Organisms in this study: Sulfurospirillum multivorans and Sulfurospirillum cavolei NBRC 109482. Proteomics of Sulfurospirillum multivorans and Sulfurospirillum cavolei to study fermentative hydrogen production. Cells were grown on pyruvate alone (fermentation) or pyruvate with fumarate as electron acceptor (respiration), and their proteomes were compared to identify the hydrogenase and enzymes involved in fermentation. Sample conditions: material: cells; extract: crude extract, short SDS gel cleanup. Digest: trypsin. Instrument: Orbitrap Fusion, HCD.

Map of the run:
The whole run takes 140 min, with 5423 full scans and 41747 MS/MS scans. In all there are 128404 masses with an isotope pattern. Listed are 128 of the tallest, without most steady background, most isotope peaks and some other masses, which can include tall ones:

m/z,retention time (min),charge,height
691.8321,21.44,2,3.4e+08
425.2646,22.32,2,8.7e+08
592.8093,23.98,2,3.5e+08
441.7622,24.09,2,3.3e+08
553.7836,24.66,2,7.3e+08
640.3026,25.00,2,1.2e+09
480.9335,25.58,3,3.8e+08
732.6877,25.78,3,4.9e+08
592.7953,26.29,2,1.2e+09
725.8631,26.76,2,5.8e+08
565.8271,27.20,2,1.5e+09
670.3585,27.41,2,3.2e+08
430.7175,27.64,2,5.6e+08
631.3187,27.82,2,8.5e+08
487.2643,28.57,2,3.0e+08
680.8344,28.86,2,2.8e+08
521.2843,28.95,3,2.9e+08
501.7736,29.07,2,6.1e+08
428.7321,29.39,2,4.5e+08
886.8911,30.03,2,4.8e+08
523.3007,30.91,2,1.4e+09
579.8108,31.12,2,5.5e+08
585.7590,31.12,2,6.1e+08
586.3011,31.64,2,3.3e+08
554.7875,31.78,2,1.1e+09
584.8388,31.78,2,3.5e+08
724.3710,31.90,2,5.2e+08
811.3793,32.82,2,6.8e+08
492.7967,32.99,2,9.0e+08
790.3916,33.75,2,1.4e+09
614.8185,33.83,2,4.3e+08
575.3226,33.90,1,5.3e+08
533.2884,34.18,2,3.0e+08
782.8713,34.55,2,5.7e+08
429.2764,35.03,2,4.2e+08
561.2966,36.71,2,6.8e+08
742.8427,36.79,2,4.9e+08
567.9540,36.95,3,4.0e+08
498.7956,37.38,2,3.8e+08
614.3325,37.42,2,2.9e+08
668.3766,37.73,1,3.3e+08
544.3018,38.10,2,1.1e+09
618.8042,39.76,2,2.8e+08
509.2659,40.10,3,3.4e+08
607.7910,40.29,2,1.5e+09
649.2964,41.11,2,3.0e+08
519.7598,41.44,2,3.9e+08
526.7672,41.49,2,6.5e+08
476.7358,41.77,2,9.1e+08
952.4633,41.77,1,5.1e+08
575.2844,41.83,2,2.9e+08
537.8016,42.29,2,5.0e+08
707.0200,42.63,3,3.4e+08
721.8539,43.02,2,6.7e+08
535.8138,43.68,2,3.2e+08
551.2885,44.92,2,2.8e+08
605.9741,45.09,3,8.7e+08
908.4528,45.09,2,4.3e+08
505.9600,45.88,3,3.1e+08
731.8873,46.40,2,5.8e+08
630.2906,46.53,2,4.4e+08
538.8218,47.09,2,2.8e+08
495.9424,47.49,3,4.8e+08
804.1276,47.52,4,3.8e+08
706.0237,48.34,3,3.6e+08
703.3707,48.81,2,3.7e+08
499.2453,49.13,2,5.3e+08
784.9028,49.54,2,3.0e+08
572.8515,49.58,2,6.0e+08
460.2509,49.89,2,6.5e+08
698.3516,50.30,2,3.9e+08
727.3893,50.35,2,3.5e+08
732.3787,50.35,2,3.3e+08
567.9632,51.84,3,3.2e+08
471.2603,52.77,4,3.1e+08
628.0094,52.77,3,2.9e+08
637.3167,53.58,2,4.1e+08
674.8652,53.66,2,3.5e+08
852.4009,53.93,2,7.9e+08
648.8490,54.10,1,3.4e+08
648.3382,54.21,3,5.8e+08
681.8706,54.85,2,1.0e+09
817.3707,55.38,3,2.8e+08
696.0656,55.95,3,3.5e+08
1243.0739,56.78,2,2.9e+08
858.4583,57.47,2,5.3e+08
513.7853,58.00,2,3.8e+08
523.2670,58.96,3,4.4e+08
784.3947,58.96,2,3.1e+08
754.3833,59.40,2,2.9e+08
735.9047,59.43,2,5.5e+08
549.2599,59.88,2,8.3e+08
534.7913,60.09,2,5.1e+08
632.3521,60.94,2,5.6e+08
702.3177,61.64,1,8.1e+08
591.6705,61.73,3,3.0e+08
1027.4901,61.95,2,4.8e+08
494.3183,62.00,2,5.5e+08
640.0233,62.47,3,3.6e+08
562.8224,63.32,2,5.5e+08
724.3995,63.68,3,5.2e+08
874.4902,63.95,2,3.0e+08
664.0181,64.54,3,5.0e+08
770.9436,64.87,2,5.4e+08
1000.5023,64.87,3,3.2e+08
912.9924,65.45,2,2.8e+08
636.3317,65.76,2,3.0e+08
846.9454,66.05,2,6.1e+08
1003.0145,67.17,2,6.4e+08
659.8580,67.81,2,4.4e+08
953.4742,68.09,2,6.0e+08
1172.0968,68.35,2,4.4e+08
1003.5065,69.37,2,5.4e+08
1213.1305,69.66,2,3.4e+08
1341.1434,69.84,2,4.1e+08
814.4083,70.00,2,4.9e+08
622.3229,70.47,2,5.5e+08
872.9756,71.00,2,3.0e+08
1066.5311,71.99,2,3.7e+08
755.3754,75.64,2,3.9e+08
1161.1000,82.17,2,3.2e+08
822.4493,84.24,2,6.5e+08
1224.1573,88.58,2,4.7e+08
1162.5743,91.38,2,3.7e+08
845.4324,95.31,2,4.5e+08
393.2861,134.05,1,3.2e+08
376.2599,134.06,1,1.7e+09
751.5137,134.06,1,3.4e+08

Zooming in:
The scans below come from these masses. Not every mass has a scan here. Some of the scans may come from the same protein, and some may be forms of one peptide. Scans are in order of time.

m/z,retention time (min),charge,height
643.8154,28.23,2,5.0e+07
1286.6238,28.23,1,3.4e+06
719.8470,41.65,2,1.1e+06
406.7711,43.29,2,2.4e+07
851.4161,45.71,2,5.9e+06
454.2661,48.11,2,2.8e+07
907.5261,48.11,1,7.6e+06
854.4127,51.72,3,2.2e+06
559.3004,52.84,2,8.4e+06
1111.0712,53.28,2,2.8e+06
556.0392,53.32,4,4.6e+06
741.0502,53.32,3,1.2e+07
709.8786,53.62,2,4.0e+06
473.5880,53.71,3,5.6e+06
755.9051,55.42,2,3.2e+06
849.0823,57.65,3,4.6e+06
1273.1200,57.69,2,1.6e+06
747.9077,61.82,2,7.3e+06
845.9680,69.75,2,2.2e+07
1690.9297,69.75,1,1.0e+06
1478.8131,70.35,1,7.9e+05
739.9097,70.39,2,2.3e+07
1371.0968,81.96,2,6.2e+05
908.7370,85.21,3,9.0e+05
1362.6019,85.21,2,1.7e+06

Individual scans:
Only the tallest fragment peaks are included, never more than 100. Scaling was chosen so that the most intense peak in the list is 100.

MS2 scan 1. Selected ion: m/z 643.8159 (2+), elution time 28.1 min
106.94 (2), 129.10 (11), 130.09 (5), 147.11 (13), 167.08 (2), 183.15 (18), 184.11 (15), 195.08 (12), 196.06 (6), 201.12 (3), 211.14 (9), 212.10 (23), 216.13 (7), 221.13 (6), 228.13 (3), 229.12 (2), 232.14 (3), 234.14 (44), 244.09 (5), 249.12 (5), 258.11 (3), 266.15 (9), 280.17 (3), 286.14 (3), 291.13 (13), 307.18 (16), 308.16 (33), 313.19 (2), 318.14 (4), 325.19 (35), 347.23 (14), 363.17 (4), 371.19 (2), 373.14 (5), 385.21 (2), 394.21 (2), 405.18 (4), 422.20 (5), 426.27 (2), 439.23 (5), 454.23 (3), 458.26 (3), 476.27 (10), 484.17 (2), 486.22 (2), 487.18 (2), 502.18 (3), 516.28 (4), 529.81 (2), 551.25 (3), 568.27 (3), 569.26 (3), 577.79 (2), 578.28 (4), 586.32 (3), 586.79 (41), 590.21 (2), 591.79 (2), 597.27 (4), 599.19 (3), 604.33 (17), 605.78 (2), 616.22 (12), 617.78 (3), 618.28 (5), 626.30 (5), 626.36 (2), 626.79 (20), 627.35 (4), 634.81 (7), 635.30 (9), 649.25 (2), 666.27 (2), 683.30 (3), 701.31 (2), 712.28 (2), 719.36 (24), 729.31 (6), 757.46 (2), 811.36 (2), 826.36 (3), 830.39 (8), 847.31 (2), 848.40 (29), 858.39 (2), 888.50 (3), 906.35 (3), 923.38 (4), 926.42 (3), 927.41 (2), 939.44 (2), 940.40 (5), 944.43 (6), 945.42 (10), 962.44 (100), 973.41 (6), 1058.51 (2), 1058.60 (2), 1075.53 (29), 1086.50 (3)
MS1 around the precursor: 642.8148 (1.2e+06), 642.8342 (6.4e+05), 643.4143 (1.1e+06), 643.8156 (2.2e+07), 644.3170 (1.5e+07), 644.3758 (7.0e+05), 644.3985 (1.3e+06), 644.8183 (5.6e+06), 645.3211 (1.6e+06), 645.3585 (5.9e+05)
Interpreted peaks:
- y1-H2O, 129.10
- y1-NH3, 130.09
- y1, 147.11
- int(PL-CO), 183.15
- a2, 184.11
- b2-NH3, 195.08
- int(IS), 201.12
- int(PL), 211.14
- b2, 212.10
- y2-H2O, 216.13
- int(LN), 228.13
- y2, 234.14
- int(NE), 244.09
- int(QE), 258.11
- b3-H2O, 307.18
- b3-NH3, 308.16
- b3, 325.19
- y3, 347.23
- int(QEI), 371.19
- int(EDQ), 373.14
- b4-NH3, 422.20
- b4, 439.23
- int(PLNE), 454.23
- y4-H2O, 458.26
- y4, 476.27
- int(DQEI), 486.22
- int(NEDQ), 487.18
- int(EDQE), 502.18
- b5-NH3, 551.25
- b5, 568.27
- int(PLNED), 569.26
- y10-H2O(2+), 577.79
- y10-NH3(2+), 578.28
- y5-H2O, 586.32
- y10(2+), 586.79
- y5, 604.33
- p-H2O(2+), 634.81
- p-NH3(2+), 635.30
- b6-NH3, 666.27
- b6, 683.30
- y6, 719.36
- b7, 811.36
- y7-H2O, 830.39
- y7, 848.40
- b8-NH3, 923.38
- b8, 940.40
- y8-H2O, 944.43
- y8-NH3, 945.42
- y8, 962.44
- y9-NH3, 1058.51
- y9, 1075.53
Peptide call: NPLNEDQEISK (prob. 99%)
From: DNA-directed RNA polymerase subunit beta (rpoB, A0AA86AJL6)

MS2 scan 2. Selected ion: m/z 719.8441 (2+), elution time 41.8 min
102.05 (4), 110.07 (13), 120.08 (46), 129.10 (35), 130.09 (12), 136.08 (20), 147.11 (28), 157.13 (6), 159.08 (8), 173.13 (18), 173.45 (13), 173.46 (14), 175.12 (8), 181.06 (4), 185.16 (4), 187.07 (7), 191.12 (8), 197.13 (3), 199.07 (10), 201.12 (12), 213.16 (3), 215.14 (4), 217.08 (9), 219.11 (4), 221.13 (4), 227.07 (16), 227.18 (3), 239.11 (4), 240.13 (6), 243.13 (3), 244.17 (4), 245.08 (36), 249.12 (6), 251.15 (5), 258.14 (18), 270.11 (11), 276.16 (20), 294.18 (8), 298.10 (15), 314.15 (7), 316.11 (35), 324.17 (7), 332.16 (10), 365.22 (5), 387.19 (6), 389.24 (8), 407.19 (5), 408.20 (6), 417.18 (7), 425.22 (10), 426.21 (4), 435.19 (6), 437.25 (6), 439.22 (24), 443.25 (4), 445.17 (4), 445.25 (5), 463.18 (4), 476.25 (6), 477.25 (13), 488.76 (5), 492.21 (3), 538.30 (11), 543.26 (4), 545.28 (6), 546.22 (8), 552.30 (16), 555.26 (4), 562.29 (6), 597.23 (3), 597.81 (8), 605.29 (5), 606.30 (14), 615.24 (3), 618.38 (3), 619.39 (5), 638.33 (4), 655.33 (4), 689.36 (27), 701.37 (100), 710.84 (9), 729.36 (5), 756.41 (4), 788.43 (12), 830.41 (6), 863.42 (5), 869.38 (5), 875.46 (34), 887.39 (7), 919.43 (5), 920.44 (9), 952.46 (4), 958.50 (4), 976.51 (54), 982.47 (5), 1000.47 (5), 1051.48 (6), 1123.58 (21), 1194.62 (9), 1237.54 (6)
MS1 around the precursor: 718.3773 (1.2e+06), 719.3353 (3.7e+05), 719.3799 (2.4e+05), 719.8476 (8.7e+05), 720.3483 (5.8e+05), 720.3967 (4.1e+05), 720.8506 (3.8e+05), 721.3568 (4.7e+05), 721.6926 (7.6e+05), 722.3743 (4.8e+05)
Interpreted peaks:
- a1, 102.05
- immonium H, 110.07
- immonium F, 120.08
- y1-H2O, 129.10
- y1-NH3, 130.09
- immonium Y, 136.08
- y1, 147.11
- int(DA-CO), 159.08
- int(DA), 187.07
- int(AF-CO), 191.12
- a2, 217.08
- int(AF), 219.11
- int(FT-CO), 221.13
- b2-H2O, 227.07
- b2, 245.08
- int(FT), 249.12
- int(HI), 251.15
- y2-H2O, 258.14
- y2, 276.16
- b3-H2O, 298.10
- b3, 316.11
- int(SVH), 324.17
- int(AFTS), 407.19
- int(TSVH), 425.22
- a4, 435.19
- int(SVHI), 437.25
- y3, 439.22
- b4-H2O, 445.17
- b4, 463.18
- y8(2+), 488.76
- int(HIYE), 543.26
- b5-H2O, 546.22
- y4, 552.30
- y9(2+), 562.29
- y10(2+), 597.81
- y11(2+), 655.33
- y5, 689.36
- p-H2O(2+), 710.84
- y6, 788.43
- b8-H2O, 869.38
- y7, 875.46
- b8, 887.39
- y8-H2O, 958.50
- y8, 976.51
- b9-H2O, 982.47
- b9, 1000.47
- y9, 1123.58
- y10, 1194.62
Peptide call: EDAFTSVHIYEK (prob. 99%)
From: DNA-directed RNA polymerase subunit beta (rpoB, A0AA86AJL6)

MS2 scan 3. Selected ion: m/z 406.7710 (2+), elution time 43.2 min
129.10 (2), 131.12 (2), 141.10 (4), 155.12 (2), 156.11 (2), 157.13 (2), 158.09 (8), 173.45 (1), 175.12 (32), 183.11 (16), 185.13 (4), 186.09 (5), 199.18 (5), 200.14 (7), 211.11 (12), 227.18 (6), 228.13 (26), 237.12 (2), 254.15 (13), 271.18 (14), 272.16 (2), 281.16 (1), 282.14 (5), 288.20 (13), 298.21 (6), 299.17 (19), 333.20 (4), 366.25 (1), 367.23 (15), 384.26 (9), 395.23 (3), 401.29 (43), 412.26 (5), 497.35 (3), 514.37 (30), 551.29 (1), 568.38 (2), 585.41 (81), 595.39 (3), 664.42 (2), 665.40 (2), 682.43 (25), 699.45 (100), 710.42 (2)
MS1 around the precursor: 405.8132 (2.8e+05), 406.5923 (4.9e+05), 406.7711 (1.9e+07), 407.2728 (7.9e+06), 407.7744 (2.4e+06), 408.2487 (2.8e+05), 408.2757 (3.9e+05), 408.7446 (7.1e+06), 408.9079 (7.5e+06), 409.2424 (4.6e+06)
Interpreted peaks:
- int(AL-CO), 157.13
- y1-NH3, 158.09
- y1, 175.12
- int(AL), 185.13
- int(NA), 186.09
- int(LL-CO), 199.18
- a2, 200.14
- b2-NH3, 211.11
- int(LL), 227.18
- b2, 228.13
- a3, 271.18
- b3-H2O, 281.16
- b3-NH3, 282.14
- y2, 288.20
- int(ALL), 298.21
- b3, 299.17
- y3-NH3, 384.26
- b4-NH3, 395.23
- y3, 401.29
- b4, 412.26
- y4-NH3, 497.35
- y4, 514.37
- y5-NH3, 568.38
- y5, 585.41
- y6-NH3, 682.43
- y6, 699.45
Peptide call: INALLLR (prob. 80%); or LNALILR (prob. 15%)
The I/L forms fit the peaks equally well.
From: DNA-directed RNA polymerase subunit beta (rpoB, A0AA86AJL6)

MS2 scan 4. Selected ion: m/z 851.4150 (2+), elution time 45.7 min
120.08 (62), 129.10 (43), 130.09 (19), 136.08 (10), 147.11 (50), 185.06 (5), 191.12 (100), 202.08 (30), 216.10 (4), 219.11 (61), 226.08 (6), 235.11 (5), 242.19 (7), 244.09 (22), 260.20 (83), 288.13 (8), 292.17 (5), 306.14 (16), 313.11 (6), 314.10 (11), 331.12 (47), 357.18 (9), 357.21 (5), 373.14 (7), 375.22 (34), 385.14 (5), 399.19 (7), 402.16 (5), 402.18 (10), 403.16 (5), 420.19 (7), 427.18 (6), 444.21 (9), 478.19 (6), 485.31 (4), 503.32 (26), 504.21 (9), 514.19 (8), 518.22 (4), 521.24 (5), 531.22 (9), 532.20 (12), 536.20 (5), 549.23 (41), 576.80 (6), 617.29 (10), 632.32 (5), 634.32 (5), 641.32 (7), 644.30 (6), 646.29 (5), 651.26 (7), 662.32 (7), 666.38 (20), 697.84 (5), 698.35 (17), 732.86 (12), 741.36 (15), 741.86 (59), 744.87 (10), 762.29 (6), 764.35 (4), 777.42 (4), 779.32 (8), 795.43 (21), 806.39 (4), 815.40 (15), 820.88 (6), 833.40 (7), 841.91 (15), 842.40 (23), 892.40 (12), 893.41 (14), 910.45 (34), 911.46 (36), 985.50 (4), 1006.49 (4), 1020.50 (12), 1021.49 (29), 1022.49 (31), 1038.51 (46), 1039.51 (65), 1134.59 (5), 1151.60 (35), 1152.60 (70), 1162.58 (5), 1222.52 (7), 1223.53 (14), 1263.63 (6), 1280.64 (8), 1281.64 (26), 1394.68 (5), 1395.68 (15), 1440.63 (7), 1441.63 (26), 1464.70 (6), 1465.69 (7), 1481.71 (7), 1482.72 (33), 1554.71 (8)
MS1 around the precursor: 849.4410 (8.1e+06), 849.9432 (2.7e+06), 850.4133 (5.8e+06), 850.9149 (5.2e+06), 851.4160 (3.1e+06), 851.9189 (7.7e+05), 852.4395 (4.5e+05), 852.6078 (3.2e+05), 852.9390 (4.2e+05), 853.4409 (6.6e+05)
Interpreted peaks:
- immonium F, 120.08
- y1-H2O, 129.10
- y1-NH3, 130.09
- immonium Y, 136.08
- y1, 147.11
- a2, 191.12
- int(SN), 202.08
- int(NE-CO), 216.10
- b2, 219.11
- int(NE-H2O), 226.08
- int(FS), 235.11
- y2-H2O, 242.19
- int(NE), 244.09
- y2, 260.20
- b3-H2O, 288.13
- int(YK), 292.17
- b3, 306.14
- int(SNE-H2O), 313.11
- int(SNE), 331.12
- int(NEI), 357.18
- y3-H2O, 357.21
- int(QDE), 373.14
- y3, 375.22
- b4-H2O, 402.18
- b4-NH3, 403.16
- b4, 420.19
- int(SNEI), 444.21
- int(FSNE), 478.19
- y4-H2O, 485.31
- y4, 503.32
- a5, 521.24
- b5-H2O, 531.22
- b5-NH3, 532.20
- int(QDEY), 536.20
- b5, 549.23
- a6, 634.32
- b6-H2O, 644.30
- b6, 662.32
- y5, 666.38
- y11(2+), 697.84
- y11(2+)+i, 698.35
- y12(2+), 741.36
- y12(2+)+i, 741.86
- y6-H2O, 777.42
- y6, 795.43
- y7, 910.45
- y7+i, 911.46
- y8-H2O, 1020.50
- y8-NH3, 1021.49
- y8-NH3+i, 1022.49
- y8, 1038.51
- y8+i, 1039.51
- y9, 1151.60
- y9+i, 1152.60
- y10, 1280.64
- y10+i, 1281.64
- y11, 1394.68
- y11+i, 1395.68
- b12, 1440.63
- b12+i, 1441.63
- y12-NH3, 1464.70
- y12-NH3+i, 1465.69
- y12, 1481.71
- y12+i, 1482.72
Peptide call: AFSNEIQDEYKDLK at M+2 (prob. 99%)
From: DNA-directed RNA polymerase subunit beta (rpoB, A0AA86AJL6)

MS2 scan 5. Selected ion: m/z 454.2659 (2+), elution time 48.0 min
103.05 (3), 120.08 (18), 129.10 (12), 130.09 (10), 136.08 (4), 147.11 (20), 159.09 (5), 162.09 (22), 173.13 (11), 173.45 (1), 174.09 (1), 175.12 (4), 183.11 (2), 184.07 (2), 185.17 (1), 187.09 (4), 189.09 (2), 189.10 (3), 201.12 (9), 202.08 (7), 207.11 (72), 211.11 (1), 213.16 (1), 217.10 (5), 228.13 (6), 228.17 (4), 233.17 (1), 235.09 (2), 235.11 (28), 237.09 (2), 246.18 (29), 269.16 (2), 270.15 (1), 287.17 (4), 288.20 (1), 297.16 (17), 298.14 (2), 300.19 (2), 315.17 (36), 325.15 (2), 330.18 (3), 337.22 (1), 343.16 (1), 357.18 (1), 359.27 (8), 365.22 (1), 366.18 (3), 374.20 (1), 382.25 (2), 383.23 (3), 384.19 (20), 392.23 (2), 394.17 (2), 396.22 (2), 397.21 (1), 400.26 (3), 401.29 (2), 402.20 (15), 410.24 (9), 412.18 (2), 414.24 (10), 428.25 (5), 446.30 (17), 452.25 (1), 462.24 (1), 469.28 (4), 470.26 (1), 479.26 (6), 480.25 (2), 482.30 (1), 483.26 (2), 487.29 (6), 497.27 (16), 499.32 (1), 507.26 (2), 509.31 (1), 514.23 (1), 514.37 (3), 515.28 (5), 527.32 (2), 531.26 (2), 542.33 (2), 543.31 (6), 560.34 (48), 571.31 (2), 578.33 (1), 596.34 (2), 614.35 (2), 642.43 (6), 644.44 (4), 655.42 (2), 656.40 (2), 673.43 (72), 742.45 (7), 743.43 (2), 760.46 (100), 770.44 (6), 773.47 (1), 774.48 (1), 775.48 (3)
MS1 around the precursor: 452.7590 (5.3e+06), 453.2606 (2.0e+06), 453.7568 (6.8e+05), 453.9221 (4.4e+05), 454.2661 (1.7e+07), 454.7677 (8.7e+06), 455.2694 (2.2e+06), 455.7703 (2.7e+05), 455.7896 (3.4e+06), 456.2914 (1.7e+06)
Interpreted peaks:
- immonium F, 120.08
- y1-H2O, 129.10
- y1-NH3, 130.09
- y1, 147.11
- int(SI-CO), 173.13
- int(NS-CO), 174.09
- int(SI-H2O), 183.11
- int(NS-H2O), 184.07
- int(IV-CO), 185.17
- int(SI), 201.12
- int(NS), 202.08
- a2, 207.11
- int(IV), 213.16
- b2-H2O, 217.10
- int(IN), 228.13
- y2-H2O, 228.17
- b2, 235.11
- y2, 246.18
- int(SIN-H2O), 297.16
- int(SIV), 300.19
- int(SIN), 315.17
- b3-H2O, 330.18
- y6(2+), 337.22
- y3, 359.27
- int(SINS), 402.20
- int(NSIV), 414.24
- int(INSI), 428.25
- y4, 446.30
- b4, 462.24
- b5-H2O, 531.26
- y5-H2O, 542.33
- y5-NH3, 543.31
- y5, 560.34
- y6-H2O, 655.42
- y6-NH3, 656.40
- y6, 673.43
- y7-H2O, 742.45
- y7-NH3, 743.43
- y7, 760.46
Peptide call: FSINSIVK (prob. 99%)
From: DNA-directed RNA polymerase subunit beta (rpoB, A0AA86AJL6)

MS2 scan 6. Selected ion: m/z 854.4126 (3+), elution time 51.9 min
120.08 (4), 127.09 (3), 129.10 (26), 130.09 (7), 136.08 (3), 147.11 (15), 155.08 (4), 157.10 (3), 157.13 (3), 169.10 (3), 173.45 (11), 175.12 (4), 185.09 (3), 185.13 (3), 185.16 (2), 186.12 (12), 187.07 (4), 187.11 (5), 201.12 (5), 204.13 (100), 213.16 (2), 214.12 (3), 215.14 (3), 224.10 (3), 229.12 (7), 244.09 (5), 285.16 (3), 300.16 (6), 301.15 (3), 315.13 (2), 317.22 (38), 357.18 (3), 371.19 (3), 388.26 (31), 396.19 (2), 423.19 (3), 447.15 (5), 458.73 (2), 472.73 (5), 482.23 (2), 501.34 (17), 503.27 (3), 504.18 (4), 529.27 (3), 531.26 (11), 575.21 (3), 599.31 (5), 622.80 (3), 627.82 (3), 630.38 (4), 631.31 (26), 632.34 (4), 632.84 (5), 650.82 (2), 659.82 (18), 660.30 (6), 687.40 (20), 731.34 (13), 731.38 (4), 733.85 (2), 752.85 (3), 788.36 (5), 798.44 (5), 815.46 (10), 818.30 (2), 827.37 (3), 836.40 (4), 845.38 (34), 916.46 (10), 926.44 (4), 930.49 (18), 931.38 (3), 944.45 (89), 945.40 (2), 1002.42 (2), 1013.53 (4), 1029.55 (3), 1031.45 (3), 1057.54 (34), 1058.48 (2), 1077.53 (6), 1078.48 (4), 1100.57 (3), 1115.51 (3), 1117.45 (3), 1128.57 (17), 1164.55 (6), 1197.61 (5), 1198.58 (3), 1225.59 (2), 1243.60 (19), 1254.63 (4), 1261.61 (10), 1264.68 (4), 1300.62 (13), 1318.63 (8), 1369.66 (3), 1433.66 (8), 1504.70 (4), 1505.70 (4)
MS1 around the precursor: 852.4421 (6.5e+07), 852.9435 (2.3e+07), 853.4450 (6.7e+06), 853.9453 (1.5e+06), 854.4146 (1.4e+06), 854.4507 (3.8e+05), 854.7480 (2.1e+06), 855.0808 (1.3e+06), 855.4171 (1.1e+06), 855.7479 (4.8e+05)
Interpreted peaks:
- int(GP-CO), 127.09
- y1-H2O, 129.10
- y1-NH3, 130.09
- y1, 147.11
- int(GP), 155.08
- int(GV), 157.10
- int(IA-CO), 157.13
- b2-NH3, 169.10
- int(PS), 185.09
- int(IA), 185.13
- int(VI-CO), 185.16
- b2, 186.12
- int(AD), 187.07
- y2-NH3, 187.11
- int(VE-CO), 201.12
- y2, 204.13
- int(VI), 213.16
- int(GGV), 214.12
- int(VE), 229.12
- int(DQ), 244.09
- int(AGGV), 285.16
- int(VEA), 300.16
- b3, 301.15
- int(QGE), 315.13
- y3, 317.22
- int(VEAG), 357.18
- int(GELA), 371.19
- y4, 388.26
- b9(2+), 423.19
- int(PSM[+15.9949]D), 447.15
- b10(2+), 472.73
- y5, 501.34
- a5, 503.27
- b11(2+), 529.27
- b5, 531.26
- int(PSM[+15.9949]DQ), 575.21
- y12-CH4SO(2+), 599.31
- y13-CH4SO(2+), 627.82
- y6, 630.38
- y12(2+), 631.31
- b14(2+), 650.82
- y13(2+), 659.82
- b6, 660.30
- y7, 687.40
- b7, 731.34
- b16-H2O(2+), 733.85
- y15(2+), 752.85
- b8, 788.36
- y8-NH3, 798.44
- y8, 815.46
- b9-H2O, 827.37
- b9, 845.38
- a10, 916.46
- b10-H2O, 926.44
- y9, 930.49
- b10, 944.45
- y10-CH4SO, 1013.53
- a11, 1029.55
- b11, 1057.54
- y10, 1077.53
- b22-H2O(2+), 1078.48
- b12, 1128.57
- y11, 1164.55
- y12-CH4SO, 1197.61
- b13-H2O, 1225.59
- b13, 1243.60
- y13-CH4SO, 1254.63
- y12, 1261.61
- b14, 1300.62
- y13, 1318.63
- y14-CH4SO, 1369.66
- y14, 1433.66
- y15, 1504.70
- y15+i, 1505.70
Peptide call: KGDMVEAGGVIADGPSM[+15.9949]DQGELAIGK (prob. 99%)
From: DNA-directed RNA polymerase subunit beta (rpoB, A0AA86AJL6)

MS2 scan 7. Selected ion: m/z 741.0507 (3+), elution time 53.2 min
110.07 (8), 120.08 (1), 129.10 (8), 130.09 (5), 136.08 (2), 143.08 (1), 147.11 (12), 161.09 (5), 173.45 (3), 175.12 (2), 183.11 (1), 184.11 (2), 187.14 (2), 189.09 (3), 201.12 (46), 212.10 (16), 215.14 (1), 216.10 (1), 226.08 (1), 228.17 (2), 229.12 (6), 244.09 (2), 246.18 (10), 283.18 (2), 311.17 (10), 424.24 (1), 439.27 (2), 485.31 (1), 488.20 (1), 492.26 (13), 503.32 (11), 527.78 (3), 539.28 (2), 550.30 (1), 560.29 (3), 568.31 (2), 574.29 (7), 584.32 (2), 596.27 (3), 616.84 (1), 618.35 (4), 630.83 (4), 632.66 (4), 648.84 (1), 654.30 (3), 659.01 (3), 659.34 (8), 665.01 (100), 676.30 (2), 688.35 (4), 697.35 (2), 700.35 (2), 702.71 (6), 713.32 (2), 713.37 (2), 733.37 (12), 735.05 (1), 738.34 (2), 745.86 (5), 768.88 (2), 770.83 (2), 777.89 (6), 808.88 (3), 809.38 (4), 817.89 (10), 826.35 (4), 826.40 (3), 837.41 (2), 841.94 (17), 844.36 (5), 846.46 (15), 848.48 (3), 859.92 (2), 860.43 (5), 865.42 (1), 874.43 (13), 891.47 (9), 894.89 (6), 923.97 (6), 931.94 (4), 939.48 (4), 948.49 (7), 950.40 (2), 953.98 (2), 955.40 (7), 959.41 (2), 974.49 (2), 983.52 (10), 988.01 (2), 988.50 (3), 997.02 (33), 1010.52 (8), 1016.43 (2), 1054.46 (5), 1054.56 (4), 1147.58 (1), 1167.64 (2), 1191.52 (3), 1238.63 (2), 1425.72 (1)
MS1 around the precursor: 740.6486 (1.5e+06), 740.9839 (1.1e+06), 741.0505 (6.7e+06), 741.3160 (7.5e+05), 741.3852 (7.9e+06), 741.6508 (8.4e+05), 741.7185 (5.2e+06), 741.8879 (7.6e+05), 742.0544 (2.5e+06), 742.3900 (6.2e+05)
Interpreted peaks:
- immonium H, 110.07
- y1-H2O, 129.10
- y1-NH3, 130.09
- y1, 147.11
- int(PN-CO), 184.11
- a2, 201.12
- int(PN), 212.10
- y2-H2O, 228.17
- b2, 229.12
- y2, 246.18
- int(PNV), 311.17
- int(PNVK), 439.27
- y5-H2O, 485.31
- y9(2+), 492.26
- y5, 503.32
- y10(2+), 527.78
- b5, 539.28
- int(PNVKE), 568.31
- y11(2+), 584.32
- y6, 618.35
- y17(3+), 632.66
- y12(2+), 648.84
- y18(3+), 665.01
- b12(2+), 688.35
- int(PNVKEE), 697.35
- y19(3+), 702.71
- y13(2+), 713.37
- y7, 733.37
- p-H2O(3+), 735.05
- y14-H2O(2+), 768.88
- y14(2+), 777.89
- y15(2+), 841.94
- y8, 846.46
- b15(2+), 859.92
- y16(2+), 891.47
- b17(2+), 931.94
- y17-H2O(2+), 939.48
- y17(2+), 948.49
- y9, 983.52
- y18-H2O(2+), 988.01
- y18(2+), 997.02
- y10, 1054.56
- y11, 1167.64
- b11, 1238.63
- y13, 1425.72
Peptide call: DIPNVKEEELAHLDDSGIVK (prob. 99%)
From: DNA-directed RNA polymerase subunit beta (rpoB, A0AA86AJL6)

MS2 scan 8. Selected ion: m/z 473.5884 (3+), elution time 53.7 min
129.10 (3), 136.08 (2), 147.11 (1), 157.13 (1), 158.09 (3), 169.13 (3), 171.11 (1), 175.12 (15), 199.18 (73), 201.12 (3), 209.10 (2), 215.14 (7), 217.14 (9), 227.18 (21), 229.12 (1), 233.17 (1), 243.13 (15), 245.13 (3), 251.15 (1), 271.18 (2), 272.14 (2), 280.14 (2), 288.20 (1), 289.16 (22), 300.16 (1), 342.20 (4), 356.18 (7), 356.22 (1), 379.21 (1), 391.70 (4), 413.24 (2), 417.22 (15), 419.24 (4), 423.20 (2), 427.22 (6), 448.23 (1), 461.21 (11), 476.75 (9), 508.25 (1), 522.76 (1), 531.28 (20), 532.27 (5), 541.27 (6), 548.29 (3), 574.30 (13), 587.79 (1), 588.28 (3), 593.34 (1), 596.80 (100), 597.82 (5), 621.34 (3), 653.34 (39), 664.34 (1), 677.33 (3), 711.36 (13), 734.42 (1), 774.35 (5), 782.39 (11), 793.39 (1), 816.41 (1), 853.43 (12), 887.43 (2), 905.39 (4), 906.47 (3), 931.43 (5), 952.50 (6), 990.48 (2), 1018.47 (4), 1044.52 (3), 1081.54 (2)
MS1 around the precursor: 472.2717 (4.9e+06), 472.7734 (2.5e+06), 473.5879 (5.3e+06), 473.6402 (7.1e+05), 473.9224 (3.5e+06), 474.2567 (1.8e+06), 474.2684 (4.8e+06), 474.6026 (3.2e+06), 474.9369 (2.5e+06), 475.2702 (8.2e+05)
Interpreted peaks:
- y1-NH3, 158.09
- y1, 175.12
- a2, 199.18
- int(LD-CO), 201.12
- int(LM-CO), 217.14
- b2, 227.18
- int(LD), 229.12
- int(LM), 245.13
- y2-NH3, 271.18
- int(DR), 272.14
- y2, 288.20
- y6(2+), 417.22
- y3, 419.24
- y8-NH3(2+), 522.76
- y8(2+), 531.28
- y4, 548.29
- y9-H2O(2+), 587.79
- y9-NH3(2+), 588.28
- y9(2+), 596.80
- y10(2+), 653.34
- y5, 677.33
- y6-NH3, 816.41
- y7-NH3, 931.43
- y8-NH3, 1044.52
Peptide call: LLMLDREEMLR (prob. 99%)
From: DNA-directed RNA polymerase subunit beta (rpoB, A0AA86AJL6)
Probably mixed in: LILEVAAHLGDNR (3+), giving y2 289.16, y4 461.21, y5 574.30, y6 711.36, y7 782.39, y8 853.43, y9 952.50, y10 1081.54

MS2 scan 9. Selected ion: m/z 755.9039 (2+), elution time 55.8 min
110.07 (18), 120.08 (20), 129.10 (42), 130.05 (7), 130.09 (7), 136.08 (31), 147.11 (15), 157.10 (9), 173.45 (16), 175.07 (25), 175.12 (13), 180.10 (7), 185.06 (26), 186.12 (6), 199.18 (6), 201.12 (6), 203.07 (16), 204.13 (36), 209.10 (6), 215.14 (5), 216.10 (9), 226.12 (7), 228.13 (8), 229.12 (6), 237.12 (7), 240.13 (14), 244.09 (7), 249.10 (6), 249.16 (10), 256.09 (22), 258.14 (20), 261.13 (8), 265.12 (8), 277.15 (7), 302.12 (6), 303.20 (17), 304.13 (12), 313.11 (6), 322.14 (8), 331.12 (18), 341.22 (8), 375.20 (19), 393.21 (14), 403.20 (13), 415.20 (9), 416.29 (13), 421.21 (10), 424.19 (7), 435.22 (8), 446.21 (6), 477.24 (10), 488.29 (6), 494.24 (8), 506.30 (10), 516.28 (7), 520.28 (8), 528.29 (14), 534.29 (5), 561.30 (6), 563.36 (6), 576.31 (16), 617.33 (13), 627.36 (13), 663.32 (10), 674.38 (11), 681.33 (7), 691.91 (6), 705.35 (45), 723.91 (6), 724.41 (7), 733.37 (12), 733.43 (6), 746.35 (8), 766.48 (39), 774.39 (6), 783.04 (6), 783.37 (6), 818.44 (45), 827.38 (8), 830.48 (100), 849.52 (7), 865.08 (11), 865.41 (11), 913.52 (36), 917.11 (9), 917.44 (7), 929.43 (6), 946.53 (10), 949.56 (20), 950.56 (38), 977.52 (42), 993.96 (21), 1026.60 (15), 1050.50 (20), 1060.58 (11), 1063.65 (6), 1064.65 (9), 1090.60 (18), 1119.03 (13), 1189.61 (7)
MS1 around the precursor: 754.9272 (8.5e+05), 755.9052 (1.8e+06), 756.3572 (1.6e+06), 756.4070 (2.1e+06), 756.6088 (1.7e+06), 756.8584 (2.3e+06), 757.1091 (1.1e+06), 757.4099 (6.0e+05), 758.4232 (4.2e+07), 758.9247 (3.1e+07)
Interpreted peaks:
- a2, 129.10
- y1-NH3, 130.09
- immonium Y, 136.08
- y1, 147.11
- b2, 157.10
- y2-H2O, 186.12
- y2, 204.13
- b3-H2O, 240.13
- b3, 258.14
- int(M[+15.9949]PG), 302.12
- y3, 303.20
- int(GTY-H2O), 304.13
- int(GTY), 322.14
- a4, 393.21
- b4-H2O, 403.20
- int(IM[+15.9949]PG), 415.20
- y4, 416.29
- b4, 421.21
- int(YIM[+15.9949]), 424.19
- int(GTYI), 435.22
- a5, 506.30
- b5-H2O, 516.28
- int(PGM[+15.9949]IL), 528.29
- b5, 534.29
- b6-CH4SO, 617.33
- int(PGM[+15.9949]ILV), 627.36
- b6-H2O, 663.32
- b6, 681.33
- p-CH4SO(2+), 723.91
- p-CH4SO(2+)+i, 724.41
- y7, 733.43
- y8-CH4SO, 766.48
- y8, 830.48
- y9-CH4SO, 913.52
- y9, 977.52
- y10-CH4SO, 1026.60
- y10, 1090.60
Peptide call: VGTYIM[+15.9949]PGM[+15.9949]ILVGK (prob. 99%)
From: DNA-directed RNA polymerase subunit beta (rpoB, A0AA86AJL6)

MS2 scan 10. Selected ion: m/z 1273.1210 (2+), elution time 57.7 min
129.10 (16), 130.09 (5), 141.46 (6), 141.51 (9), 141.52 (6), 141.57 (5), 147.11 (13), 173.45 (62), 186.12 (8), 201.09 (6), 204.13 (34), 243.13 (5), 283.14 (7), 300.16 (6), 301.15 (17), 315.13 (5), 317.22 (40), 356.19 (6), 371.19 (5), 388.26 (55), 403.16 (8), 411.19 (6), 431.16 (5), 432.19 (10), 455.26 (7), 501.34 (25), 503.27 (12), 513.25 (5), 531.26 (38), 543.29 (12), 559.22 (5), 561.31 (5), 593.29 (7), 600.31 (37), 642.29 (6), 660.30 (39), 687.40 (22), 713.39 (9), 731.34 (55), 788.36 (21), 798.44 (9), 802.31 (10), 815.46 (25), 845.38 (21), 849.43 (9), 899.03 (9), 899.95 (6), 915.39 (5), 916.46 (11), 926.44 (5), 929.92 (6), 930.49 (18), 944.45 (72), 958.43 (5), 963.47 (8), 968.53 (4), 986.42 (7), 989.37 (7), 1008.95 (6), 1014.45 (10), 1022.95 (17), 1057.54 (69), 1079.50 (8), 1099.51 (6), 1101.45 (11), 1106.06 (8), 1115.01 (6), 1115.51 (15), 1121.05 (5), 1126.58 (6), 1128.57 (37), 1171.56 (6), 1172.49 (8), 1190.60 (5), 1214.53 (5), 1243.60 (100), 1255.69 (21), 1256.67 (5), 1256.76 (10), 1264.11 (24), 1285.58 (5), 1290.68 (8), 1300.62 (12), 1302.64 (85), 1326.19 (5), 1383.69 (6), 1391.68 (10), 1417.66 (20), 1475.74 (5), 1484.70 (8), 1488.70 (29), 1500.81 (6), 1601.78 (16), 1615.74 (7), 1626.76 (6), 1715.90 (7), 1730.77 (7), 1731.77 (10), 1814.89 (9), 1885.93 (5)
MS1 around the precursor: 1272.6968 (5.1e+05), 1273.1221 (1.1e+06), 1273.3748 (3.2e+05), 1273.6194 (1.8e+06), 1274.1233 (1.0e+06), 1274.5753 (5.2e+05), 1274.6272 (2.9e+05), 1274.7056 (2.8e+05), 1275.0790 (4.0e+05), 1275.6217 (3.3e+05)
Against scan 6, this peptide measures about 15.99 Da lighter. Recurring here: scan 6's y1, y2, y3, y4, y5, y7, y8 and y9. Shifted by that mass: that scan's y13 to 1302.64, y14 to 1417.66, y15 to 1488.70.
Interpreted peaks:
- y1-H2O, 129.10
- y1-NH3, 130.09
- y1, 147.11
- b2, 186.12
- y2, 204.13
- int(EL), 243.13
- b3-H2O, 283.14
- int(VEA), 300.16
- b3, 301.15
- int(QGE), 315.13
- y3, 317.22
- int(GELA), 371.19
- y4, 388.26
- int(GDMV), 403.16
- int(PSMD), 431.16
- b4, 432.19
- y5, 501.34
- a5, 503.27
- b5-H2O, 513.25
- b5, 531.26
- int(PSMDQ), 559.22
- b6-H2O, 642.29
- b6, 660.30
- y7, 687.40
- b7, 731.34
- b8, 788.36
- y8-NH3, 798.44
- y8, 815.46
- b9, 845.38
- a10, 916.46
- b10-H2O, 926.44
- b19(2+), 929.92
- y9, 930.49
- b10, 944.45
- b20(2+), 958.43
- b21-NH3(2+), 1014.45
- b21(2+), 1022.95
- b11, 1057.54
- b22(2+), 1079.50
- b23(2+), 1115.01
- b23(2+)+i, 1115.51
- b12, 1128.57
- b24(2+), 1171.56
- b13, 1243.60
- p-H2O(2+), 1264.11
- b14, 1300.62
- y13, 1302.64
- y14, 1417.66
- b16, 1484.70
- y15, 1488.70
- y16, 1601.78
- b17, 1615.74
- b18, 1730.77
- b18+i, 1731.77
- y19, 1814.89
- y20, 1885.93
Peptide call: KGDMVEAGGVIADGPSMDQGELAIGK (prob. 98%)
From: DNA-directed RNA polymerase subunit beta (rpoB, A0AA86AJL6)
Probably mixed in: EAIEFDDTGYSENINSTGDTQLK (2+), giving b2 201.09, y8 849.43, y9 963.47, y11 1190.60, y15 1626.76

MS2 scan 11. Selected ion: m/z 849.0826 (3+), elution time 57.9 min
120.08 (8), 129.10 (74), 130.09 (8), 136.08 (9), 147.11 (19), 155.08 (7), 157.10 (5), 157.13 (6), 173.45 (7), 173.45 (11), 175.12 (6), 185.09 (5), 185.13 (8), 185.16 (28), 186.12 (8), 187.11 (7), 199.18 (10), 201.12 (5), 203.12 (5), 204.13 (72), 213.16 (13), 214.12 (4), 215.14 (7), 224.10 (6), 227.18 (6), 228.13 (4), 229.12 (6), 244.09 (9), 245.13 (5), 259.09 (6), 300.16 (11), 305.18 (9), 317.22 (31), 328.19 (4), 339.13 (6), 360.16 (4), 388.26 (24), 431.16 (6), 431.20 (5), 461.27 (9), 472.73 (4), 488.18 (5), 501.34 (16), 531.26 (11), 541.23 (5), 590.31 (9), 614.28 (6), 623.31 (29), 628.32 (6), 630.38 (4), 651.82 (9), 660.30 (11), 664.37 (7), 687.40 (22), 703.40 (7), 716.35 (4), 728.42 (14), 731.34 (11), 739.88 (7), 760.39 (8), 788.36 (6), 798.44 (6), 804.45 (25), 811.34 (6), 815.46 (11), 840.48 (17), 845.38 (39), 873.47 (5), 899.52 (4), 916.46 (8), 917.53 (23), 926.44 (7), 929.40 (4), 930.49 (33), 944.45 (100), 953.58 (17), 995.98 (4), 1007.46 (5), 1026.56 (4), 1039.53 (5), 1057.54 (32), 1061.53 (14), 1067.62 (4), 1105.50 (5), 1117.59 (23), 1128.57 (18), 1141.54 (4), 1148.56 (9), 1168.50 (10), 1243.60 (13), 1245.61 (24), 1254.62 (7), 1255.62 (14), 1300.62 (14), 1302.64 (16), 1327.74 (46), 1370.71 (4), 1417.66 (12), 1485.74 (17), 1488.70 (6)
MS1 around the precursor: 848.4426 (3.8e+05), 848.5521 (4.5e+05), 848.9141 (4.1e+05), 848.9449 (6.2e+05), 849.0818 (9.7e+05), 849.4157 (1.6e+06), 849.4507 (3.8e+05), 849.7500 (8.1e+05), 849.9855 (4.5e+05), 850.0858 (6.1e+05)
Same neutral mass as scan 10, at another charge and at about the same time. The peaks in common include scan 10's y4, y5, y7, y8, y9, y13, y14 and y15.
Interpreted peaks:
- y1-H2O, 129.10
- y1-NH3, 130.09
- y1, 147.11
- int(GP), 155.08
- int(GV), 157.10
- int(IA-CO), 157.13
- int(PS), 185.09
- int(IA), 185.13
- int(VI-CO), 185.16
- b2, 186.12
- y2-NH3, 187.11
- int(VE-CO), 201.12
- y2, 204.13
- int(VI), 213.16
- int(GGV), 214.12
- int(VE), 229.12
- int(DQ), 244.09
- int(VEA), 300.16
- y3, 317.22
- int(MVE), 360.16
- y4, 388.26
- int(PSMD), 431.16
- int(MVEA), 431.20
- b10(2+), 472.73
- y5, 501.34
- b5, 531.26
- y12(2+), 623.31
- y6, 630.38
- y13(2+), 651.82
- b6, 660.30
- y7, 687.40
- b7, 731.34
- b8, 788.36
- y8-NH3, 798.44
- y8, 815.46
- b9, 845.38
- a10, 916.46
- b10-H2O, 926.44
- y9, 930.49
- b10, 944.45
- b11-H2O, 1039.53
- b11, 1057.54
- y10, 1061.53
- b12, 1128.57
- y11, 1148.56
- b13, 1243.60
- y12, 1245.61
- b14, 1300.62
- y13, 1302.64
- y14, 1417.66
- y15, 1488.70
Peptide call: KGDMVEAGGVIADGPSMDQGELAIGK (prob. 99%)
From: DNA-directed RNA polymerase subunit beta (rpoB, A0AA86AJL6)

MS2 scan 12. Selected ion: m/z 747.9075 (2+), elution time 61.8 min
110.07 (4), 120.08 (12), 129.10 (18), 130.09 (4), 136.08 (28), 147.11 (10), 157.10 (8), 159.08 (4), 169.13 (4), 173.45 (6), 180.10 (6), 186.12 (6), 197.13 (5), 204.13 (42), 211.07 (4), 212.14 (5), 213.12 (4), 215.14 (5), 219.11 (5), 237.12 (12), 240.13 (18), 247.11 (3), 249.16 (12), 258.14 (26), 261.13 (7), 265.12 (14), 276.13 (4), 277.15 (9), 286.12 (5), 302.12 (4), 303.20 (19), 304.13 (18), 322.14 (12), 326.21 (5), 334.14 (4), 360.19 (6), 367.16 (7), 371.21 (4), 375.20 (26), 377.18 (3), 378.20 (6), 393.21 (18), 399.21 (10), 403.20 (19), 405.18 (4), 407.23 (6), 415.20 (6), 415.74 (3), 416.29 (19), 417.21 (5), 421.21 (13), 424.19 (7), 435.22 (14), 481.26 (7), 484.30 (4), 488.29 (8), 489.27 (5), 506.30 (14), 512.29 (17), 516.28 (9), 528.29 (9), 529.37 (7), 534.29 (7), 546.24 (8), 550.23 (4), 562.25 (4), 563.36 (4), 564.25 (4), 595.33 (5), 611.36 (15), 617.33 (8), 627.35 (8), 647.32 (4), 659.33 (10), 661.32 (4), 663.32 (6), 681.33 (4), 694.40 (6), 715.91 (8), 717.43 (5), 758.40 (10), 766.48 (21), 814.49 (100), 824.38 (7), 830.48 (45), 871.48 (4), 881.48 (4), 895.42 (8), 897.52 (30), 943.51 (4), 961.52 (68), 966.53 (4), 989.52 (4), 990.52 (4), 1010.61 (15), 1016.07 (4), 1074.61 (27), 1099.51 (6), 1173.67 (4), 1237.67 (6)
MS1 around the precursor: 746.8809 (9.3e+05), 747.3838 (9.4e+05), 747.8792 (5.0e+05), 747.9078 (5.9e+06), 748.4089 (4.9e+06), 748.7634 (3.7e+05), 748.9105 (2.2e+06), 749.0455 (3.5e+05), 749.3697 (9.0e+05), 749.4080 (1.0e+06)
Compared with scan 9, the neutral mass is about 15.99 Da lighter. Recurring here: that scan's b3, b4, b5, b6, y1, y2, y3 and y4. Shifted by that mass: that scan's y7 to 717.43, y8 to 814.49, y9 to 961.52, y10 to 1074.61.
Interpreted peaks:
- a2, 129.10
- y1-NH3, 130.09
- immonium Y, 136.08
- y1, 147.11
- b2, 157.10
- int(GT), 159.08
- y2-H2O, 186.12
- y2, 204.13
- int(TY-CO), 237.12
- b3-H2O, 240.13
- int(TY-H2O), 247.11
- int(YI-CO), 249.16
- b3, 258.14
- int(IM[+15.9949]), 261.13
- int(TY), 265.12
- int(YI), 277.15
- int(PGM), 286.12
- int(M[+15.9949]PG), 302.12
- y3, 303.20
- int(GTY-H2O), 304.13
- int(GTY), 322.14
- int(TYI-H2O), 360.19
- int(TYI), 378.20
- a4, 393.21
- int(PGMI), 399.21
- b4-H2O, 403.20
- int(IM[+15.9949]PG), 415.20
- y4, 416.29
- b4, 421.21
- int(YIM[+15.9949]), 424.19
- int(GTYI), 435.22
- y9(2+), 481.26
- a5, 506.30
- int(PGMIL), 512.29
- b5-H2O, 516.28
- y5, 529.37
- b5, 534.29
- int(PGMILV), 611.36
- b6-CH4SO, 617.33
- b6-H2O, 663.32
- b6, 681.33
- p-CH4SO(2+), 715.91
- y7, 717.43
- y8, 814.49
- y9-CH4SO, 897.52
- y9, 961.52
- y10-CH4SO, 1010.61
- y10, 1074.61
- y11-CH4SO, 1173.67
- y11, 1237.67
Peptide call: VGTYIM[+15.9949]PGMILVGK (prob. 95%)
From: DNA-directed RNA polymerase subunit beta (rpoB, A0AA86AJL6)

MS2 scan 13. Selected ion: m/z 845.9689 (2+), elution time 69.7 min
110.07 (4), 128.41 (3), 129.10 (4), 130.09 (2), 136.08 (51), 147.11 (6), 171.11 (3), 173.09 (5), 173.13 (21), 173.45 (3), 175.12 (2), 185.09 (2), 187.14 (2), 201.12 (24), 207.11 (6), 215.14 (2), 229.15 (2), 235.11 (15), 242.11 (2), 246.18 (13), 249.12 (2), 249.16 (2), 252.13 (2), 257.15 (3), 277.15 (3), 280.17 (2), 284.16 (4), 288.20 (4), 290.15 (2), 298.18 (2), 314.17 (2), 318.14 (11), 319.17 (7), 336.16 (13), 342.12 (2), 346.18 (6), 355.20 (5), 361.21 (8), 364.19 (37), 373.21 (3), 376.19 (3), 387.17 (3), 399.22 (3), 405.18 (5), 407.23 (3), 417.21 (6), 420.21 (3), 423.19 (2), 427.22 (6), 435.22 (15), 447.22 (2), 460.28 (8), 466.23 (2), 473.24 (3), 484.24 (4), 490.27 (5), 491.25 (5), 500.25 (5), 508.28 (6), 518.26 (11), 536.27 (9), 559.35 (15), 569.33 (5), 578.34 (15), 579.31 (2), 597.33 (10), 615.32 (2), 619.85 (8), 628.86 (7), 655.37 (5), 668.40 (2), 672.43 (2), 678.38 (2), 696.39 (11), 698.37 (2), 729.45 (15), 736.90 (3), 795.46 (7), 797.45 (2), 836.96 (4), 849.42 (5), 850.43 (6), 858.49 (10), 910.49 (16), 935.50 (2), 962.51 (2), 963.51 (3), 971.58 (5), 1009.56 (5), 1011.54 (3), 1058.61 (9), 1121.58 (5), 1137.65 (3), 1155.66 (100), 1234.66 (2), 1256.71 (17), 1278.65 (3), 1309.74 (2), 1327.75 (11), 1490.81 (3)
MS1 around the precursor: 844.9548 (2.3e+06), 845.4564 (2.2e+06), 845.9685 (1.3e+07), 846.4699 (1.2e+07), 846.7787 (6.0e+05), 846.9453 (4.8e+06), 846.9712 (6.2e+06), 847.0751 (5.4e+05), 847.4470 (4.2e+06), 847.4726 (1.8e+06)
Interpreted peaks:
- y1-H2O, 129.10
- y1-NH3, 130.09
- immonium Y, 136.08
- y1, 147.11
- int(GI), 171.11
- int(AT), 173.09
- a2, 173.13
- int(PS), 185.09
- b2, 201.12
- int(YA-CO), 207.11
- y2-NH3, 229.15
- int(YA), 235.11
- y2, 246.18
- int(LY-CO), 249.16
- int(LY), 277.15
- int(PSL-H2O), 280.17
- int(PSL), 298.18
- int(VVD), 314.17
- int(YAT-H2O), 318.14
- int(YAT), 336.16
- b3-H2O, 346.18
- y3, 361.21
- b3, 364.19
- int(TPSL), 399.22
- a4, 407.23
- b4-H2O, 417.21
- int(PSLE), 427.22
- b4, 435.22
- y4, 460.28
- int(PSLEG), 484.24
- a5, 508.28
- b5-H2O, 518.26
- b5, 536.27
- y5, 559.35
- y11-H2O(2+), 569.33
- y11(2+), 578.34
- int(PSLEGI), 597.33
- b6-H2O, 615.32
- y12-H2O(2+), 619.85
- y12(2+), 628.86
- y13-H2O(2+), 655.37
- y6, 672.43
- y7, 729.45
- y14-H2O(2+), 736.90
- p-H2O(2+), 836.96
- y8, 858.49
- y9, 971.58
- y10, 1058.61
- y11-H2O, 1137.65
- y11, 1155.66
- y12, 1256.71
- y13-H2O, 1309.74
- y13, 1327.75
- y14, 1490.81
Peptide call: SLYATPSLEGIVVDVK (prob. 99%)
From: DNA-directed RNA polymerase subunit beta (rpoB, A0AA86AJL6)

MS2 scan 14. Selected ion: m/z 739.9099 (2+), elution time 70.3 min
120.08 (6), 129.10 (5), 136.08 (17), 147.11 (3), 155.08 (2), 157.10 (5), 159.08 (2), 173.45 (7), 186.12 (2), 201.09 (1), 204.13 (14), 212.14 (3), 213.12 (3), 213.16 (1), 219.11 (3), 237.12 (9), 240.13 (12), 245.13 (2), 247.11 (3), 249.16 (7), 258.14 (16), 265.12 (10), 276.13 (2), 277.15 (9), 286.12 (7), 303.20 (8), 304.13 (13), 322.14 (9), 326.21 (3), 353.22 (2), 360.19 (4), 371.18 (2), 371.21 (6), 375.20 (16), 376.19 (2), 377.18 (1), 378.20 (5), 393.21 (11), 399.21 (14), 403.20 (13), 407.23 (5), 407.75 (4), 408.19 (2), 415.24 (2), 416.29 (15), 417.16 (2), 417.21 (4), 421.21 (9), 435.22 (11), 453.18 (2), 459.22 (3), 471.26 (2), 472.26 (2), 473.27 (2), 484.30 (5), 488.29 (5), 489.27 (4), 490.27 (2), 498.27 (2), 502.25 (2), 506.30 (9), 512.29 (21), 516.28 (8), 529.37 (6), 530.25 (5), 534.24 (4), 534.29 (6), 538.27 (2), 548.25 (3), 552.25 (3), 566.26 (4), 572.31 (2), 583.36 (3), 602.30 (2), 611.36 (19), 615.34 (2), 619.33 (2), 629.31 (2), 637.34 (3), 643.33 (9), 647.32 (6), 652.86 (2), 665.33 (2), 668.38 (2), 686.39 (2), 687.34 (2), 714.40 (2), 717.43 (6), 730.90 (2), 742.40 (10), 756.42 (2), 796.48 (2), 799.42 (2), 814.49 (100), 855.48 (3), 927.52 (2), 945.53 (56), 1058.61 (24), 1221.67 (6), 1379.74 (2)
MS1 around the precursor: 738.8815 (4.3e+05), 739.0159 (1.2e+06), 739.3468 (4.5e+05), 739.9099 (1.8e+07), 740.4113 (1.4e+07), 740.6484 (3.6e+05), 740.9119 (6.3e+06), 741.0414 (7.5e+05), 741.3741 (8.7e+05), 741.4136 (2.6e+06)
Compared with scan 12, the neutral mass is about 16.00 Da lighter. Shared peaks include that scan's b5, y1, y2, y3, y4, y5, y7 and y8. Shifted by that mass, divided by the ion's charge: scan 12's b6 to 665.33, y9 to 945.53, y9(2+) to 473.27, y10 to 1058.61, y11 to 1221.67.
Interpreted peaks:
- a2, 129.10
- immonium Y, 136.08
- y1, 147.11
- int(PG), 155.08
- b2, 157.10
- int(GT), 159.08
- y2-H2O, 186.12
- y2, 204.13
- int(LV), 213.16
- int(TY-CO), 237.12
- b3-H2O, 240.13
- int(IM), 245.13
- int(TY-H2O), 247.11
- int(YI-CO), 249.16
- b3, 258.14
- int(TY), 265.12
- int(YI), 277.15
- int(MPG), 286.12
- y3, 303.20
- int(GTY-H2O), 304.13
- int(GTY), 322.14
- int(TYI-H2O), 360.19
- int(TYI), 378.20
- a4, 393.21
- int(IMPG), 399.21
- b4-H2O, 403.20
- y8(2+), 407.75
- int(YIM), 408.19
- int(GMIL), 415.24
- y4, 416.29
- int(MPGM), 417.16
- b4, 421.21
- int(GTYI), 435.22
- y9(2+), 473.27
- a5, 506.30
- int(PGMIL), 512.29
- b5-H2O, 516.28
- y5, 529.37
- b5, 534.29
- int(PGMILV), 611.36
- a6, 637.34
- b6-H2O, 647.32
- y12-H2O(2+), 652.86
- b6, 665.33
- y7, 717.43
- p-H2O(2+), 730.90
- y8, 814.49
- y9, 945.53
- y10, 1058.61
- y11, 1221.67
- y13, 1379.74
Peptide call: VGTYIMPGMILVGK (prob. 99%)
From: DNA-directed RNA polymerase subunit beta (rpoB, A0AA86AJL6)

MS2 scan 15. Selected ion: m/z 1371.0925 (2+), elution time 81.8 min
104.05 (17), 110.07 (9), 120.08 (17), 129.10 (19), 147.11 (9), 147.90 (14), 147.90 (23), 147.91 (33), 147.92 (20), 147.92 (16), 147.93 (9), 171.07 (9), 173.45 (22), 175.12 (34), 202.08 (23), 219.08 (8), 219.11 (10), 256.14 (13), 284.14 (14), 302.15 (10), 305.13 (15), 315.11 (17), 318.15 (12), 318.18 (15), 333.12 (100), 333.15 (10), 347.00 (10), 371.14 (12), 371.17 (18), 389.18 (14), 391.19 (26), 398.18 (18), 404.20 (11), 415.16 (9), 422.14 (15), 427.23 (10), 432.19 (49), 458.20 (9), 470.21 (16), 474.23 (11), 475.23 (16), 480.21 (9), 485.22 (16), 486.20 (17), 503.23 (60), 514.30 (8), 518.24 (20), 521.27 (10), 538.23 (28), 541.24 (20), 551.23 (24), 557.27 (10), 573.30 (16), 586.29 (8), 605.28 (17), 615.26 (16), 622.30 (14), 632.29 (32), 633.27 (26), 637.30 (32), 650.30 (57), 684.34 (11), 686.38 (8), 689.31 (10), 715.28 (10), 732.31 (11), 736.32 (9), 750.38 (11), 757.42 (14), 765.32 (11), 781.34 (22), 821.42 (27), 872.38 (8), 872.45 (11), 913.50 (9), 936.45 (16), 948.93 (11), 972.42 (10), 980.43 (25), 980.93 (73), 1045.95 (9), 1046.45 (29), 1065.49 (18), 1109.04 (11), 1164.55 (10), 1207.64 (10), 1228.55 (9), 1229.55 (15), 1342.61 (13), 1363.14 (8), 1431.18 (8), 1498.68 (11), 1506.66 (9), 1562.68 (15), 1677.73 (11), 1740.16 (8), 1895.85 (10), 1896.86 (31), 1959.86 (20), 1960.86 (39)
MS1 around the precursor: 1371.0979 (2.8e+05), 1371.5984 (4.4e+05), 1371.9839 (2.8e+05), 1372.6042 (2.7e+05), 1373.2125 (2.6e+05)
Interpreted peaks:
- immonium M, 104.05
- immonium F, 120.08
- y1, 175.12
- b2, 202.08
- int(SM), 219.08
- int(AF), 219.11
- int(PW-CO), 256.14
- int(PW), 284.14
- int(MVA), 302.15
- a3, 305.13
- b3-H2O, 315.11
- int(SMV), 318.15
- int(VAF), 318.18
- b3, 333.12
- int(SMVA), 389.18
- y3, 391.19
- a4, 404.20
- b4-NH3, 415.16
- b4, 432.19
- y4-CH4SO, 474.23
- a5, 475.23
- b5-H2O, 485.22
- b5-NH3, 486.20
- b5, 503.23
- y4, 538.23
- y5-CH4SO, 573.30
- a6, 622.30
- b6-H2O, 632.29
- b6-NH3, 633.27
- y5, 637.30
- b6, 650.30
- y6-CH4SO, 686.38
- y6, 750.38
- y7-CH4SO, 757.42
- b7, 781.34
- y7, 821.42
- y8-CH4SO, 872.45
- y8, 936.45
- y16(2+), 980.93
- y17(2+), 1046.45
- y9, 1065.49
- y10-CH4SO, 1164.55
- y10, 1228.55
- y11, 1342.61
- y13-CH4SO, 1498.68
- y13, 1562.68
- y16, 1960.86
Peptide call: NSMVAFMPWN[+0.9840]GYNYEDAIVM[+15.9949]SER (prob. 95%)
From: DNA-directed RNA polymerase subunit beta (rpoB, A0AA86AJL6)

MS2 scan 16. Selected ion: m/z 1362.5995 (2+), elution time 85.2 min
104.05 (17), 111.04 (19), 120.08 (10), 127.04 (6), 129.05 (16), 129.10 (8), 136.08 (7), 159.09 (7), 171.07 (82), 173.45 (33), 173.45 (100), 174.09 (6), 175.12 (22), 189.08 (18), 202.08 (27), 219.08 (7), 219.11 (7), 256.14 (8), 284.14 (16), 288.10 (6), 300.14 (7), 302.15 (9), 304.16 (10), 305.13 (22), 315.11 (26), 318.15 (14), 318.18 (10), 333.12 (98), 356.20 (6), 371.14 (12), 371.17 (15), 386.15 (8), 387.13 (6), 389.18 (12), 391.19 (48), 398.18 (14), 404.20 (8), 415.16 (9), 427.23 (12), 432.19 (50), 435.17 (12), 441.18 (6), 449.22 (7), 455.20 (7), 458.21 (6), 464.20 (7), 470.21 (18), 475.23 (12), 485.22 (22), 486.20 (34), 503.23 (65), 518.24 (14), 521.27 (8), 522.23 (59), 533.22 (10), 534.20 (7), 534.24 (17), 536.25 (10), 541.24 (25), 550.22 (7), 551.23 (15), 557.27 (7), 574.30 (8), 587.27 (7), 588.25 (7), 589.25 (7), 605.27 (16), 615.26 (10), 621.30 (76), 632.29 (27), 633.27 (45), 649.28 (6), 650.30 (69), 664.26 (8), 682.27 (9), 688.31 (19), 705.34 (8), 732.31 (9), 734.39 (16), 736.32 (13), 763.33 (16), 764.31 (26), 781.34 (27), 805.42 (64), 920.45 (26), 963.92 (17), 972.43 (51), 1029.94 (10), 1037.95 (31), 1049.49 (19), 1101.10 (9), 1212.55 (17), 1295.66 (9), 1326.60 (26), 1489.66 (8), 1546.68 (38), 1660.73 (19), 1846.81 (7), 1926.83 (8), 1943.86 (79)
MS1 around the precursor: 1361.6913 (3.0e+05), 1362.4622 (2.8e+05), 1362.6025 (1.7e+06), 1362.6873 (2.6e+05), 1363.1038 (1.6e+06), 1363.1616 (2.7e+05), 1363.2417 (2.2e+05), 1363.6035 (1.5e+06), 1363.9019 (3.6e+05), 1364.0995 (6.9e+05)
Against scan 15, this peptide measures about 16.99 Da lighter. Recurring here: that scan's b2, b3, b4, b5, b6, b7, y1 and y3. Moved by the same mass, divided by the ion's charge: that scan's y16 to 1943.86, y16(2+) to 972.43, y17(2+) to 1037.95.
Interpreted peaks:
- immonium M, 104.05
- immonium F, 120.08
- immonium Y, 136.08
- immonium W, 159.09
- a2, 174.09
- y1, 175.12
- b2, 202.08
- int(SM), 219.08
- int(AF), 219.11
- int(PW-CO), 256.14
- int(PW), 284.14
- int(SMV-H2O), 300.14
- int(MVA), 302.15
- y2, 304.16
- a3, 305.13
- b3-H2O, 315.11
- int(SMV), 318.15
- int(VAF), 318.18
- b3, 333.12
- int(SMVA), 389.18
- y3, 391.19
- int(PWN), 398.18
- a4, 404.20
- b4-NH3, 415.16
- b4, 432.19
- int(YNY), 441.18
- int(MVAF), 449.22
- int(PWNG), 455.20
- a5, 475.23
- b5-H2O, 485.22
- b5-NH3, 486.20
- b5, 503.23
- y4, 522.23
- y5, 621.30
- b6-H2O, 632.29
- b6-NH3, 633.27
- b6, 650.30
- int(PWNGYN), 732.31
- y6, 734.39
- b7-H2O, 763.33
- b7-NH3, 764.31
- b7, 781.34
- y7, 805.42
- y8, 920.45
- y16-NH3(2+), 963.92
- y16(2+), 972.43
- y17(2+), 1037.95
- y9, 1049.49
- y10, 1212.55
- y11, 1326.60
- y12, 1489.66
- y13, 1546.68
- y14, 1660.73
- y15, 1846.81
- y16-NH3, 1926.83
- y16, 1943.86
Peptide call: NSMVAFMPWNGYNYEDAIVMSER (prob. 99%)
From: DNA-directed RNA polymerase subunit beta (rpoB, A0AA86AJL6)

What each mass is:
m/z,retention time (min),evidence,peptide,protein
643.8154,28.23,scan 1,NPLNEDQEISK,rpoB
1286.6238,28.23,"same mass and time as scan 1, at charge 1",NPLNEDQEISK,rpoB
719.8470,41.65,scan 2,EDAFTSVHIYEK,rpoB
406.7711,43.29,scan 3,INALLLR (I or L uncertain),rpoB
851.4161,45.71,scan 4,AFSNEIQDEYKDLK at M+2,rpoB
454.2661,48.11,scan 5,FSINSIVK,rpoB
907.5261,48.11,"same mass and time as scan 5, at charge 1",FSINSIVK,rpoB
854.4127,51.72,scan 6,KGDMVEAGGVIADGPSM[+15.9949]DQGELAIGK,rpoB
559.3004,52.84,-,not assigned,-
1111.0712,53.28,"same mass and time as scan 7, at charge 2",DIPNVKEEELAHLDDSGIVK,rpoB
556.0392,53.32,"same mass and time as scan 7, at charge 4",DIPNVKEEELAHLDDSGIVK,rpoB
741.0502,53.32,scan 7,DIPNVKEEELAHLDDSGIVK,rpoB
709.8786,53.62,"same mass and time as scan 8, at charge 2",LLMLDREEMLR,rpoB
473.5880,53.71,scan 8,LLMLDREEMLR,rpoB
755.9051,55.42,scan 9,VGTYIM[+15.9949]PGM[+15.9949]ILVGK,rpoB
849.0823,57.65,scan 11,KGDMVEAGGVIADGPSMDQGELAIGK,rpoB
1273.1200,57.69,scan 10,KGDMVEAGGVIADGPSMDQGELAIGK,rpoB
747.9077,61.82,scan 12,VGTYIM[+15.9949]PGMILVGK,rpoB
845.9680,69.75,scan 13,SLYATPSLEGIVVDVK,rpoB
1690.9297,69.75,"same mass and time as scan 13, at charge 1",SLYATPSLEGIVVDVK,rpoB
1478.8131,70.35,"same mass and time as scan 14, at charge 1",VGTYIMPGMILVGK,rpoB
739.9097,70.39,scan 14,VGTYIMPGMILVGK,rpoB
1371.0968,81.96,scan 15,NSMVAFMPWN[+0.9840]GYNYEDAIVM[+15.9949]SER,rpoB
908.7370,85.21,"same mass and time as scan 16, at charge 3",NSMVAFMPWNGYNYEDAIVMSER,rpoB
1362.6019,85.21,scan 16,NSMVAFMPWNGYNYEDAIVMSER,rpoB

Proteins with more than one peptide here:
- Scans 1, 2, 3, 4, 5, 6, 7, 8, 9, 10, 11, 12, 13, 14, 15 and 16: 11 peptides of DNA-directed RNA polymerase subunit beta (rpoB, A0AA86AJL6). These scans cover residues 786-834, 838-849, 866-899, 930-945, 977-1005 and 1025-1046 of its 1385 residues.